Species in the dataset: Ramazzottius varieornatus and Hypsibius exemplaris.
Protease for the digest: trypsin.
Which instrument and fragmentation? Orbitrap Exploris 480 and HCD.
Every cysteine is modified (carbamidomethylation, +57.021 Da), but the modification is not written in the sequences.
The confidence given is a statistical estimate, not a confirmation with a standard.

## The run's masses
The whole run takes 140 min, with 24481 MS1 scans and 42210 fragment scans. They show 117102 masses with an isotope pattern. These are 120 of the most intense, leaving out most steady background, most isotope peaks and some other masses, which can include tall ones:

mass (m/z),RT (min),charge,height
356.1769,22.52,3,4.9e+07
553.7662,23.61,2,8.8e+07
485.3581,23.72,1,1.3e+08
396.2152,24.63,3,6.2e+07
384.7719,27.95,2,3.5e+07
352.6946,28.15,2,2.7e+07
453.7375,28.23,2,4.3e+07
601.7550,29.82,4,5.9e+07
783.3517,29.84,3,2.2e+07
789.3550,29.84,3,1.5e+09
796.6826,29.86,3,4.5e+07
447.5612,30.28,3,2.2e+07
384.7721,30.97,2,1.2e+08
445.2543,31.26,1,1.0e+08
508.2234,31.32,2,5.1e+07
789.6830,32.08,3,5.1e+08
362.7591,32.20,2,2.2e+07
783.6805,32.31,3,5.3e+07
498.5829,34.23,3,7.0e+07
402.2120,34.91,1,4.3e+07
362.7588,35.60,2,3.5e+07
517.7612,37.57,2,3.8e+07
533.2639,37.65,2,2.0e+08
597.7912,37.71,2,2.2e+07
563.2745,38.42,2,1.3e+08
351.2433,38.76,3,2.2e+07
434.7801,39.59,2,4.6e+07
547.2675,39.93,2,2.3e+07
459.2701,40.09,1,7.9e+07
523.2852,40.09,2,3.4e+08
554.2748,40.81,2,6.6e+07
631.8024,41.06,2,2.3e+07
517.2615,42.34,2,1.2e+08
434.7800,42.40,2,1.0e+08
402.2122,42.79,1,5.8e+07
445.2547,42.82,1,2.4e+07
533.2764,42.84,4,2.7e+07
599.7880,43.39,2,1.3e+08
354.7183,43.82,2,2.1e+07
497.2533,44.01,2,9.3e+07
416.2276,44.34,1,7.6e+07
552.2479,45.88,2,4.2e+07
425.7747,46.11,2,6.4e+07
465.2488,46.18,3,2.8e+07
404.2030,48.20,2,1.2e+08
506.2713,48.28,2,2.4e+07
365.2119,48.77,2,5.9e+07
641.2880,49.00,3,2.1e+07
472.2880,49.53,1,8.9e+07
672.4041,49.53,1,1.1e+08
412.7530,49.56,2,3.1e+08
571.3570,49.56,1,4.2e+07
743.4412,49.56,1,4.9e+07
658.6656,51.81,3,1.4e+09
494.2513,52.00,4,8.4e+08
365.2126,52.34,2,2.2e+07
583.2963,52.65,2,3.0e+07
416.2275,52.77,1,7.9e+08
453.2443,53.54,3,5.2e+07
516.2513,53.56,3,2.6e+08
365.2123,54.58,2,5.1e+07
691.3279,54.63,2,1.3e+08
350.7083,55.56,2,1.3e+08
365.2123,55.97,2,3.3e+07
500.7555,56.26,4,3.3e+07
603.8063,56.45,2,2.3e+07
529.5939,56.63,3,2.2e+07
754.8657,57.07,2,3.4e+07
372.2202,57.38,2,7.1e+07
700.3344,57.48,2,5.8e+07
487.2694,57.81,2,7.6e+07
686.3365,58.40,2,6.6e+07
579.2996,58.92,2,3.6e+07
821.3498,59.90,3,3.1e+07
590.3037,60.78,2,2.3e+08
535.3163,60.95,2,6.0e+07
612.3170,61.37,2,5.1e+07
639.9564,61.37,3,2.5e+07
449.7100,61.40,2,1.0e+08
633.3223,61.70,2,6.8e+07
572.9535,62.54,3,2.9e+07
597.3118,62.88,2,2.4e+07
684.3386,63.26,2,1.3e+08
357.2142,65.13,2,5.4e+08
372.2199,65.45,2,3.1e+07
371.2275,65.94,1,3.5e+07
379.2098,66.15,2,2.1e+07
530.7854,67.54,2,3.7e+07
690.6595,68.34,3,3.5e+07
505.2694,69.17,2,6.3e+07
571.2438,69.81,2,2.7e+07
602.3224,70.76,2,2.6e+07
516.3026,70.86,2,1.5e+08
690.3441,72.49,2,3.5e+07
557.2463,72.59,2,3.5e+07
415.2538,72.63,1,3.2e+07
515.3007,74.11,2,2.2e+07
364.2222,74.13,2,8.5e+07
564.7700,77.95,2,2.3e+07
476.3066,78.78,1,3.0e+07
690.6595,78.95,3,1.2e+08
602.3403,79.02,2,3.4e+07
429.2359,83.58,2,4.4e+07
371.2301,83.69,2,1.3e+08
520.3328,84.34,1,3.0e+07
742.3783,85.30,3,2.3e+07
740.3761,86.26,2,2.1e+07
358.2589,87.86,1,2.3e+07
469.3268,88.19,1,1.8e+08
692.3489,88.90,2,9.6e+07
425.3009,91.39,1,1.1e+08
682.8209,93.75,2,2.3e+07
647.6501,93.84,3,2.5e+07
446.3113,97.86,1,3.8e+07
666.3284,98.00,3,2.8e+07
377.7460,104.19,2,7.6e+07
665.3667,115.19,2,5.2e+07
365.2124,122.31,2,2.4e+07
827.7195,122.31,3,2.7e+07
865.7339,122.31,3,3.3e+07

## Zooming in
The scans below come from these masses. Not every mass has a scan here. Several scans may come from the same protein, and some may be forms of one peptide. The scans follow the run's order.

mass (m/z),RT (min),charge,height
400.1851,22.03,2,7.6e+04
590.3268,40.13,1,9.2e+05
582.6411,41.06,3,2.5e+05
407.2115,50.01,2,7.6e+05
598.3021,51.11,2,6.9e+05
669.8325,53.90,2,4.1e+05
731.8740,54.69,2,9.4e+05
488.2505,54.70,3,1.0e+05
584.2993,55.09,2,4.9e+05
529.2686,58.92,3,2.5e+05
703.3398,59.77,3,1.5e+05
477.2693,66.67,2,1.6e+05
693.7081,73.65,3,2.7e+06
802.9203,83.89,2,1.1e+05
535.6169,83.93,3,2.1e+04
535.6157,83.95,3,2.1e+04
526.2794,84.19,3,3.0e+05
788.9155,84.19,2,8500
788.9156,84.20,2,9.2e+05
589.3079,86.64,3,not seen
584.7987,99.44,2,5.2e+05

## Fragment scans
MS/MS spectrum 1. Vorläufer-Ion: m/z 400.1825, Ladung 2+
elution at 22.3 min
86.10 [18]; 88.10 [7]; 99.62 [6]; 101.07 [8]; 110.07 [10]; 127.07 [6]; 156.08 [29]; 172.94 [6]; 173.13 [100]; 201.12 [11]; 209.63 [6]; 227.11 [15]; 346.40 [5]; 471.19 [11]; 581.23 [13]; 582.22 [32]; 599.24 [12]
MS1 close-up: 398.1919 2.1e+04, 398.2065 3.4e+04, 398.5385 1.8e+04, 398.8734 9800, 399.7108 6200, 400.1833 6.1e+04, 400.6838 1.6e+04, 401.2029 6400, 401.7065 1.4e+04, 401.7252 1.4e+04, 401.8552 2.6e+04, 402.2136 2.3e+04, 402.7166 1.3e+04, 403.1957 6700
ID: SLQDEAH
Match probability: 85%
Other candidates: another sequence or form (prob. 15%)
Identified fragments: imm L/I (86.10), imm Q (101.07), imm H (110.07), y_1 (156.08), a_2 (173.13), b_2 (201.12), y_2 (227.11), y_4 (471.19), y_5-H2O (581.23), y_5-NH3 (582.22), y_5 (599.24)

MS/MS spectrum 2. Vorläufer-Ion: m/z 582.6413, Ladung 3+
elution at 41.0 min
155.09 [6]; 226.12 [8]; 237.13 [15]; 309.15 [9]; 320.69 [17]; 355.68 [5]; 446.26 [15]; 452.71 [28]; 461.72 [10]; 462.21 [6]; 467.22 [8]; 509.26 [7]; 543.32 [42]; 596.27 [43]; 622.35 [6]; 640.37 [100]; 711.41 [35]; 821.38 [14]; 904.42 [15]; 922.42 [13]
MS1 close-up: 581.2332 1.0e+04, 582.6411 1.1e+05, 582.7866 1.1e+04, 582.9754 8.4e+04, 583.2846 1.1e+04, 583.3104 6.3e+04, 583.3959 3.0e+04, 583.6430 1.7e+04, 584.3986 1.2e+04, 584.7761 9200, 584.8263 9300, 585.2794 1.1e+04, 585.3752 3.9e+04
ID: VHETEPQTLAPPPTTK
Match probability: 99%
Identified fragments: internal PQ (226.12), b_2 (237.13), y_6²⁺ (320.69), y_4 (446.26), b_8-H2O²⁺ (452.71), b_8²⁺ (461.72), b_4 (467.22), b_9-H2O²⁺ (509.26), y_5 (543.32), b_5 (596.27), y_6-H2O (622.35), y_6 (640.37), y_7 (711.41), b_7 (821.38), b_8-H2O (904.42), b_8 (922.42)

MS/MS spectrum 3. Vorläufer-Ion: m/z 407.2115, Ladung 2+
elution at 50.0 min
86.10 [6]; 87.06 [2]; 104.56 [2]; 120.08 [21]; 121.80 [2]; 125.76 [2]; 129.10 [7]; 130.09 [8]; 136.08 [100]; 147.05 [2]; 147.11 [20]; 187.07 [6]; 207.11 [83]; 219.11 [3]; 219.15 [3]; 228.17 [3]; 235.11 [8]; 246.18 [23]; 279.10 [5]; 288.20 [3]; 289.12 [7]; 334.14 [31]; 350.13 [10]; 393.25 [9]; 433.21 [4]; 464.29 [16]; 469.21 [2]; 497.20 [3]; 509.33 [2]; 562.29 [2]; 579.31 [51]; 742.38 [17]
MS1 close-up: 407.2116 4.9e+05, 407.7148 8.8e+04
ID: AYDAFVK
Match probability: 99%
Identified fragments: imm F (120.08), y_1-H2O (129.10), y_1-NH3 (130.09), imm Y (136.08), y_1 (147.11), internal DA (187.07), a_2 (207.11), internal AF (219.11), y_2-H2O (228.17), b_2 (235.11), y_2 (246.18), internal YD (279.10), internal DAF (334.14), b_3 (350.13), y_3 (393.25), internal DAFV (433.21), y_4 (464.29), internal YDAF (497.20), y_5-NH3 (562.29), y_5 (579.31), y_6 (742.38)

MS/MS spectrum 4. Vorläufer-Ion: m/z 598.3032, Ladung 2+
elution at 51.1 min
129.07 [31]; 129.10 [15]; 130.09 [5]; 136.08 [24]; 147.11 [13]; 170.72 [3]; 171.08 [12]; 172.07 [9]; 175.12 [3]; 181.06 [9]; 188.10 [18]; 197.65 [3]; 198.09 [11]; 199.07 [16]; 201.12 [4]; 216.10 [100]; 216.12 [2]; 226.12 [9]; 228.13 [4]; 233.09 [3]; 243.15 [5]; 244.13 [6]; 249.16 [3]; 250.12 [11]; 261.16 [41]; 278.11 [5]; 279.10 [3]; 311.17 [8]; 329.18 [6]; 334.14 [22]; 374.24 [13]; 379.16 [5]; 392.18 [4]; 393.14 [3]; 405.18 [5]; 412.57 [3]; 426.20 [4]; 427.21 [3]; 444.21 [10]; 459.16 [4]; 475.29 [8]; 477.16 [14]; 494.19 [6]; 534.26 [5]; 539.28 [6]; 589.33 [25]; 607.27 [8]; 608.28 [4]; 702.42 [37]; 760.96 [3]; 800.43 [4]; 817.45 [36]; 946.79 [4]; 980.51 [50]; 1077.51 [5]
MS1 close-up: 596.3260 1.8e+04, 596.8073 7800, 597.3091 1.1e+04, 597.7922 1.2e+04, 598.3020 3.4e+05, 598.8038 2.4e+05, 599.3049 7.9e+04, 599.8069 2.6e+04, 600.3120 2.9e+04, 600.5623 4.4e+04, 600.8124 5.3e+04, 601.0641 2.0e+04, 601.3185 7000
ID: TNYDINTINK
Match probability: 99%
Identified fragments: y_1-H2O (129.10), y_1-NH3 (130.09), imm Y (136.08), y_1 (147.11), a_2 (188.10), b_2-H2O (198.09), b_2-NH3 (199.07), b_2 (216.10), internal IN (228.13), y_2-H2O (243.15), y_2-NH3 (244.13), internal NY-CO (250.12), y_2 (261.16), internal NY (278.11), internal YD (279.10), internal INT-H2O (311.17), internal INT (329.18), y_3 (374.24), b_3 (379.16), internal YDI (392.18), internal NYD (393.14), internal DINT (444.21), y_4 (475.29), b_4-NH3 (477.16), b_4 (494.19), y_5 (589.33), b_5 (607.27), y_6 (702.42), y_7 (817.45), y_8 (980.51), y_9-NH3 (1077.51)

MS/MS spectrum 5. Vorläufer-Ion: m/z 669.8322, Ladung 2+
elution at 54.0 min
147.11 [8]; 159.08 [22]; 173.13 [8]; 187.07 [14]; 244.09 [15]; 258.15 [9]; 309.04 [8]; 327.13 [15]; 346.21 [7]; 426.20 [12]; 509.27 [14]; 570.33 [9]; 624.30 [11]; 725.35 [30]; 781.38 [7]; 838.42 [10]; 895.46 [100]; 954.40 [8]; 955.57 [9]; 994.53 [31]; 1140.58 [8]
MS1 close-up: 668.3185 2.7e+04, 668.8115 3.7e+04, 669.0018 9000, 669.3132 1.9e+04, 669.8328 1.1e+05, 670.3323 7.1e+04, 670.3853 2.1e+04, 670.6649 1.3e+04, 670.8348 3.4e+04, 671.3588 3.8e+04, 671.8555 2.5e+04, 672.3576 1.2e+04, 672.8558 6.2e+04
ID: GEGTVGITDYAQK
Match probability: 99%
Identified fragments: y_1 (147.11), a_2 (159.08), b_2 (187.07), b_3 (244.09), y_2-NH3 (258.15), b_4-H2O (327.13), y_3 (346.21), b_5-H2O (426.20), y_4 (509.27), y_5 (624.30), y_6 (725.35), y_7 (838.42), y_8 (895.46), y_9 (994.53)

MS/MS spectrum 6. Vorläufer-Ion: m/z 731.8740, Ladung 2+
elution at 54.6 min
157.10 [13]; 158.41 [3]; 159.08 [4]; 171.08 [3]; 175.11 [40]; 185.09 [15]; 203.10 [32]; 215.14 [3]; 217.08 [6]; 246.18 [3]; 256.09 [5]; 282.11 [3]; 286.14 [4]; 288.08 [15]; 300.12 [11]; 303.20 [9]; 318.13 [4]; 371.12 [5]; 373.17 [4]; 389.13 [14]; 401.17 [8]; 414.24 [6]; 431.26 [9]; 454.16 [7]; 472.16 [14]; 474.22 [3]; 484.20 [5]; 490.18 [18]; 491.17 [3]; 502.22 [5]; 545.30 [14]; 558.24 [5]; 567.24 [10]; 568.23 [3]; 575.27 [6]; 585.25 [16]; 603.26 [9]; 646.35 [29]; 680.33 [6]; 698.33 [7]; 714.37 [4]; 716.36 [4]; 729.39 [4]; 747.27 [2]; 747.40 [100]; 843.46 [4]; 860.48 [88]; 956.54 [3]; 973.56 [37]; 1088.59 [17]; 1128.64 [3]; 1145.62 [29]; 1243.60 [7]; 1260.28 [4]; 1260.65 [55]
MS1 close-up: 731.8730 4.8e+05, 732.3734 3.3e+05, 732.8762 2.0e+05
ID: TTDGDLLTTNQGVK
Match probability: 99%
Identified fragments: internal GV (157.10), a_2 (175.11), b_2-H2O (185.09), b_2 (203.10), internal LT (215.14), internal TD (217.08), y_2 (246.18), internal GDL (286.14), internal DGD (288.08), b_3-H2O (300.12), y_3 (303.20), b_3 (318.13), internal TDGD (389.13), internal DGDL (401.17), y_4-NH3 (414.24), y_4 (431.26), b_5-H2O (472.16), b_5 (490.18), y_5 (545.30), a_6 (575.27), b_6-H2O (585.25), b_6 (603.26), y_6 (646.35), b_7-H2O (698.33), y_7-H2O (729.39), y_7 (747.40), y_8-NH3 (843.46), y_8 (860.48), y_9-NH3 (956.54), y_9 (973.56), y_10 (1088.59), y_11 (1145.62), y_12 (1260.65)

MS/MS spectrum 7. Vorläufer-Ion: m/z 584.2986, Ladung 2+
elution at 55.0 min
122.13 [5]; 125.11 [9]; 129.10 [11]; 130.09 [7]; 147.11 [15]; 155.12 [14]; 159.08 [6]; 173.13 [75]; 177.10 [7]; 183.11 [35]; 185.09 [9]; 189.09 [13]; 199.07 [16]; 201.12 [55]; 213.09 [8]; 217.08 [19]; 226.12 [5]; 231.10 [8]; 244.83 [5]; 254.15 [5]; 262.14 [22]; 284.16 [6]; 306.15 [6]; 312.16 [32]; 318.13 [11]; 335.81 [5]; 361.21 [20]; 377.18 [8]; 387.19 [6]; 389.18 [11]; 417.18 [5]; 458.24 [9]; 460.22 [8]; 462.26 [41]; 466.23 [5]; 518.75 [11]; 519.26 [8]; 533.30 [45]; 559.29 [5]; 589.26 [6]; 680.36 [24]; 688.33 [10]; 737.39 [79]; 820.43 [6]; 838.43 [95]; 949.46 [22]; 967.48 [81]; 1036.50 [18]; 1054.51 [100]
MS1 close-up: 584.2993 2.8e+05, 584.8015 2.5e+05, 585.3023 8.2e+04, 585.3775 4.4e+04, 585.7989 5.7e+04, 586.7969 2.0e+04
ID: LSETGFATVDK
Match probability: 99%
Identified fragments: y_1-H2O (129.10), y_1-NH3 (130.09), y_1 (147.11), internal TG (159.08), a_2 (173.13), b_2-H2O (183.11), internal SE-CO (189.09), internal SE-H2O (199.07), b_2 (201.12), internal ET-H2O (213.09), internal SE (217.08), internal ET (231.10), y_2 (262.14), internal TGF (306.15), b_3-H2O (312.16), internal SET (318.13), y_3 (361.21), internal TGFA (377.18), internal ATVD (387.19), y_4 (462.26), y_10-H2O²⁺ (518.75), y_5 (533.30), y_6 (680.36), b_7-H2O (688.33), y_7 (737.39), y_8-H2O (820.43), y_8 (838.43), y_9-H2O (949.46), y_9 (967.48), y_10-H2O (1036.50), y_10 (1054.51)

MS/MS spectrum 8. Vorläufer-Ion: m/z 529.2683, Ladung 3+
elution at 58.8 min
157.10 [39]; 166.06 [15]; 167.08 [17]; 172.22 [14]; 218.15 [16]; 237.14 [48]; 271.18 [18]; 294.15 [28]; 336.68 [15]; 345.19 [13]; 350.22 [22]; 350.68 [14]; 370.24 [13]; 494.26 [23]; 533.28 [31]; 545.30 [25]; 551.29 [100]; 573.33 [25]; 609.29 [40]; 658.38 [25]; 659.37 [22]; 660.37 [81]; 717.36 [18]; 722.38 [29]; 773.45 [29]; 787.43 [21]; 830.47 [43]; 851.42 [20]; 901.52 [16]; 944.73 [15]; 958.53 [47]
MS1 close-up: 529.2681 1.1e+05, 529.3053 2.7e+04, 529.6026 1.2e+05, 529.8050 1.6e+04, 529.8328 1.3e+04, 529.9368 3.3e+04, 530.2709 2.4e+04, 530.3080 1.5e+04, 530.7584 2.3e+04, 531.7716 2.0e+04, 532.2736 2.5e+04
ID: VHLSNPSELDSLM[Oxidation]K
Match probability: 99%
Identified fragments: b_2 (237.14), y_2 (294.15), b_3 (350.22), y_4 (494.26), b_5-H2O (533.28), y_5-CH4SO (545.30), b_5 (551.29), y_5 (609.29), y_6-CH4SO (658.38), b_7-H2O (717.36), y_6 (722.38), y_7 (851.42)

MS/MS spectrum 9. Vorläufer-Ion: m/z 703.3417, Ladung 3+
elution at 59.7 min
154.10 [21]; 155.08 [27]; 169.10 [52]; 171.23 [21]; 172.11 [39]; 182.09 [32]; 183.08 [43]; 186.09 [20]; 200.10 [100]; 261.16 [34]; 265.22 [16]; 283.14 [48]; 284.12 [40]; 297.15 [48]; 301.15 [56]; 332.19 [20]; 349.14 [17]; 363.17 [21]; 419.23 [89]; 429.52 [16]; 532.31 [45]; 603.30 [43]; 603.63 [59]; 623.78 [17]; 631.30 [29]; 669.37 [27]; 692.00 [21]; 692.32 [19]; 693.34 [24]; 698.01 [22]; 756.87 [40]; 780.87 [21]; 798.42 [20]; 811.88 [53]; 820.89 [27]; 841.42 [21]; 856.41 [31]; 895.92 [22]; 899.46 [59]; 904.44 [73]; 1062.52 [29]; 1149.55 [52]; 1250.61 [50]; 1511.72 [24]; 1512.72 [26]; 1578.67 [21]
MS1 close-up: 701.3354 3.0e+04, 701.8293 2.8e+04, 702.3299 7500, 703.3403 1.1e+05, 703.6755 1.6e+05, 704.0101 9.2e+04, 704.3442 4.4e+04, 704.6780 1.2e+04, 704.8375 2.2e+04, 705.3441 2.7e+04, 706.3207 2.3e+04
ID: QATPAQGGFTSYTEHISANK
Match probability: 99%
Identified fragments: internal PA (169.10), a_2 (172.11), b_2-H2O (182.09), b_2-NH3 (183.08), internal QG (186.09), b_2 (200.10), y_2 (261.16), b_3-H2O (283.14), b_3-NH3 (284.12), internal PAQ (297.15), b_3 (301.15), y_3 (332.19), internal GGFT (363.17), y_4 (419.23), y_5 (532.31), y_17³⁺ (603.30), y_17³⁺ M+1 (603.63), y_6 (669.37), b_8-H2O (693.34), y_7 (798.42), y_15-NH3²⁺ (811.88), y_17-NH3²⁺ (895.92), y_8 (899.46), y_17²⁺ (904.44), y_9 (1062.52), y_10 (1149.55), y_11 (1250.61), y_14 (1511.72), y_14 M+1 (1512.72)

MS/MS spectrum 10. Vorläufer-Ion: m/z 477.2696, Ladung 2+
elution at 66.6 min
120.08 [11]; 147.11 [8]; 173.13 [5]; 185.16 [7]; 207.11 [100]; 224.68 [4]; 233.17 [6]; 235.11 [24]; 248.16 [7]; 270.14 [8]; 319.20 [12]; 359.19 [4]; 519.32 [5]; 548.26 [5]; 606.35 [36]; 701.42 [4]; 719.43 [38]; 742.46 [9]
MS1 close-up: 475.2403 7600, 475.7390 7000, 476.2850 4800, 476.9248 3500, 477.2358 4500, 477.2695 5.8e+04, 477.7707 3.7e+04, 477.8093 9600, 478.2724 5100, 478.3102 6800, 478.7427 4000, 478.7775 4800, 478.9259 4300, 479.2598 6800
ID: SFISSIATK
Match probability: 95%
Identified fragments: imm F (120.08), y_1 (147.11), a_2 (207.11), b_2 (235.11), y_2 (248.16), y_3 (319.20), internal SSIA (359.19), y_5 (519.32), y_6 (606.35), y_7-H2O (701.42), y_7 (719.43)

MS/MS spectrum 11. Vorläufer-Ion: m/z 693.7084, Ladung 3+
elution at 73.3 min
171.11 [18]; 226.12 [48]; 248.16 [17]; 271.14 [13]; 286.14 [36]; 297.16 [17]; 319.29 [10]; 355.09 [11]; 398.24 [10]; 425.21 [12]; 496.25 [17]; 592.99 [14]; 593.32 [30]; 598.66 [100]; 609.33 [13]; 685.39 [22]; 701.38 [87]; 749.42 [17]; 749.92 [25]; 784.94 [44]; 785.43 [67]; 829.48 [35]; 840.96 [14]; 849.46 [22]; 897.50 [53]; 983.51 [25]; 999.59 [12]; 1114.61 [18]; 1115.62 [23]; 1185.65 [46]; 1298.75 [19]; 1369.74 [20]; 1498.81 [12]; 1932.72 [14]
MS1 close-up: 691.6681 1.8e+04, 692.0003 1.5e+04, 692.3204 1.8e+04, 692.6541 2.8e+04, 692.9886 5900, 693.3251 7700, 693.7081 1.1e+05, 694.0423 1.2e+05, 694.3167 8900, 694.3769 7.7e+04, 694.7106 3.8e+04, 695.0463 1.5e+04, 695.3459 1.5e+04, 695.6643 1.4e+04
ID: IGDPQAQAIADAVKPEVQTK
Match probability: 99%
Identified fragments: b_2 (171.11), internal PQ (226.12), y_2 (248.16), internal AQA (271.14), b_3 (286.14), internal PQA (297.16), internal PQAQ (425.21), internal PQAQA (496.25), y_11²⁺ (593.32), y_17³⁺ (598.66), y_13²⁺ (685.39), y_6 (701.38), y_14²⁺ (749.42), y_14²⁺ M+1 (749.92), y_15²⁺ (784.94), y_7 (829.48), y_17²⁺ (897.50), y_19²⁺ (983.51), y_9 (999.59), y_10 (1114.61), y_10 M+1 (1115.62), y_11 (1185.65), y_12 (1298.75), y_13 (1369.74)

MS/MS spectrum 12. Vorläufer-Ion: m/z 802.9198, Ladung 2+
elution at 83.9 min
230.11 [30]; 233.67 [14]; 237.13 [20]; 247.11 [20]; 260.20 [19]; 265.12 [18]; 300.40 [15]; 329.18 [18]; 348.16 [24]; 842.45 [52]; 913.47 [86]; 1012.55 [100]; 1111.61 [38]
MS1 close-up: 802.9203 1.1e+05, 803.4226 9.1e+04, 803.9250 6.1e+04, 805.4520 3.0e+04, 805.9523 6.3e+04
ID: YTTQVVAGTNYFLK
Match probability: 90%
Identified fragments: internal TQ (230.11), a_2 (237.13), b_2-H2O (247.11), y_2 (260.20), b_2 (265.12), internal TQV (329.18), b_3-H2O (348.16), y_7 (842.45), y_8 (913.47), y_9 (1012.55), y_10 (1111.61)

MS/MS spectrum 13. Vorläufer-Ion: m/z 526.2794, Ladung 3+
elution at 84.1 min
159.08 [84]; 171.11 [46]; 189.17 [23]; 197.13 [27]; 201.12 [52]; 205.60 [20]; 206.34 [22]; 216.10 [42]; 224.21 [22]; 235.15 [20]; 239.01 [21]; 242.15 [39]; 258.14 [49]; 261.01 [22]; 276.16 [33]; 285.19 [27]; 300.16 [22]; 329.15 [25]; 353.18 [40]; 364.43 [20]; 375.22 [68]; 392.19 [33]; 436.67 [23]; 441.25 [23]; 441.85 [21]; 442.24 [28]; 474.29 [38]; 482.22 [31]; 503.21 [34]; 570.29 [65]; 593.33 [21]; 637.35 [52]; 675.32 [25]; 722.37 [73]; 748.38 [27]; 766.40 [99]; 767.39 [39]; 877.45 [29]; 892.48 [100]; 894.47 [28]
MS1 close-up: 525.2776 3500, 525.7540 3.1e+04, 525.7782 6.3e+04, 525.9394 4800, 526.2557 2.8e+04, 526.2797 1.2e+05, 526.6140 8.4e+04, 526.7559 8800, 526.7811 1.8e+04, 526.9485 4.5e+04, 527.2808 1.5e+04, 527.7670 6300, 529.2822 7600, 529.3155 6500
ID: LGAAQELQEYVVEK
Match probability: 99%
Identified fragments: b_2 (171.11), b_3 (242.15), y_2-H2O (258.14), y_2 (276.16), internal AQE (329.15), y_3 (375.22), b_5 (441.25), y_4 (474.29), b_6 (570.29), y_5 (637.35), y_6-H2O (748.38), y_6 (766.40), y_7 (894.47)

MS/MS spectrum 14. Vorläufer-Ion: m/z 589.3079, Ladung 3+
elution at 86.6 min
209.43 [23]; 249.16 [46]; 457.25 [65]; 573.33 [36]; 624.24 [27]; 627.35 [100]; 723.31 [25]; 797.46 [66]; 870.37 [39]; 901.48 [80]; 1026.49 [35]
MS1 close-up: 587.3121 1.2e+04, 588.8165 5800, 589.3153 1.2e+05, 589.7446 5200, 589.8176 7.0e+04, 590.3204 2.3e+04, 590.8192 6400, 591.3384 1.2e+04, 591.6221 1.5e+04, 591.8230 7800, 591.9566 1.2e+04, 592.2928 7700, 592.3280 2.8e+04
ID: DQGHDAVFVGIGLPNAR
Match probability: 90%
Identified fragments: y_4 (457.25), b_6 (624.24), y_6 (627.35), b_7 (723.31), y_8 (797.46), b_8 (870.37)

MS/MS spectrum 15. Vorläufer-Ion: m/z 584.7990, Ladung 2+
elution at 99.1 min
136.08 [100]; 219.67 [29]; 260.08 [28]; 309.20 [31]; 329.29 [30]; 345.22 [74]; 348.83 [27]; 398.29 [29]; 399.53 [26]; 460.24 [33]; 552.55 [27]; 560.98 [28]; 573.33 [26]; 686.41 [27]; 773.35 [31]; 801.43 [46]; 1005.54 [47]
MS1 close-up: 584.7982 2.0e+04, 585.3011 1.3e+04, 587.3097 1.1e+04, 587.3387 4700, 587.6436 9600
ID: YGFDILDPTK
Match probability: 99%
Identified fragments: imm Y (136.08), y_3 (345.22), y_4 (460.24), y_5 (573.33), y_6 (686.41), y_7 (801.43), y_9 (1005.54)

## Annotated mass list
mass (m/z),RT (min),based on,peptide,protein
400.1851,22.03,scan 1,SLQDEAH,Glycine cleavage system H protein (A0A9X6NCF9)
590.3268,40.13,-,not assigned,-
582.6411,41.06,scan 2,VHETEPQTLAPPPTTK,Dihydropyrimidine dehydrogenase [NADP(+)] (A0A1W0WS91)
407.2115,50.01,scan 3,AYDAFVK,Glycine cleavage system H protein (A0A9X6NCF9)
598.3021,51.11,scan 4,TNYDINTINK,Catalase (A0A1W0X3V9)
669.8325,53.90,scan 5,GEGTVGITDYAQK,Glycine cleavage system H protein (A0A9X6NCF9)
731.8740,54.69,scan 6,TTDGDLLTTNQGVK,Catalase (A0A1W0X3V9)
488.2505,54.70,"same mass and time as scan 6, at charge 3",TTDGDLLTTNQGVK,Catalase (A0A1W0X3V9)
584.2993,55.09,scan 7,LSETGFATVDK,Dihydropyrimidine dehydrogenase [NADP(+)] (A0A1W0WS91)
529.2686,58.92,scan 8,VHLSNPSELDSLM[Oxidation]K,Glycine cleavage system H protein (A0A9X6NCF9)
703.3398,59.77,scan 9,QATPAQGGFTSYTEHISANK,Catalase (A0A1W0X3V9)
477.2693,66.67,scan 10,SFISSIATK,Dihydropyrimidine dehydrogenase [NADP(+)] (A0A1W0WS91)
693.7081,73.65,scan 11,IGDPQAQAIADAVKPEVQTK,Cystatin domain-containing protein (A0A1W0WZB7)
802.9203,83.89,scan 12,YTTQVVAGTNYFLK,Cystatin domain-containing protein (A0A1W0WZB7)
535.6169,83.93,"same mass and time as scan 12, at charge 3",YTTQVVAGTNYFLK,Cystatin domain-containing protein (A0A1W0WZB7)
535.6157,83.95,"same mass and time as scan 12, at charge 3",YTTQVVAGTNYFLK,Cystatin domain-containing protein (A0A1W0WZB7)
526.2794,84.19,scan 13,LGAAQELQEYVVEK,Cystatin domain-containing protein (A0A1W0WZB7)
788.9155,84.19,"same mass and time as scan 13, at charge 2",LGAAQELQEYVVEK,Cystatin domain-containing protein (A0A1W0WZB7)
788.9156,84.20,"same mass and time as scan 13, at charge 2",LGAAQELQEYVVEK,Cystatin domain-containing protein (A0A1W0WZB7)
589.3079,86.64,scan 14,DQGHDAVFVGIGLPNAR,Dihydropyrimidine dehydrogenase [NADP(+)] (A0A1W0WS91)
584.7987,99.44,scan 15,YGFDILDPTK,Catalase (A0A1W0X3V9)

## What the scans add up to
- Scans 1, 3, 5 and 8: 4 peptides of Glycine cleavage system H protein (BV898_16060, A0A9X6NCF9). These scans cover residues 61-73, 143-156 and 159-172 of its 172 residues.
- Scans 2, 7, 10 and 14: 4 peptides of Dihydropyrimidine dehydrogenase [NADP(+)] (BV898_07836, A0A1W0WS91). These scans cover residues 98-106, 270-286, 453-463 and 892-907 of its 1035 residues.
- Scans 4, 6, 9 and 15: 4 peptides of Catalase (BV898_04023, A0A1W0X3V9). These scans cover residues 65-78, 340-349, 450-459 and 464-483 of its 746 residues.
- Scans 11, 12 and 13: 3 peptides of Cystatin domain-containing protein (BV898_05379, A0A1W0WZB7). These scans cover residues 39-86 of its 128 residues.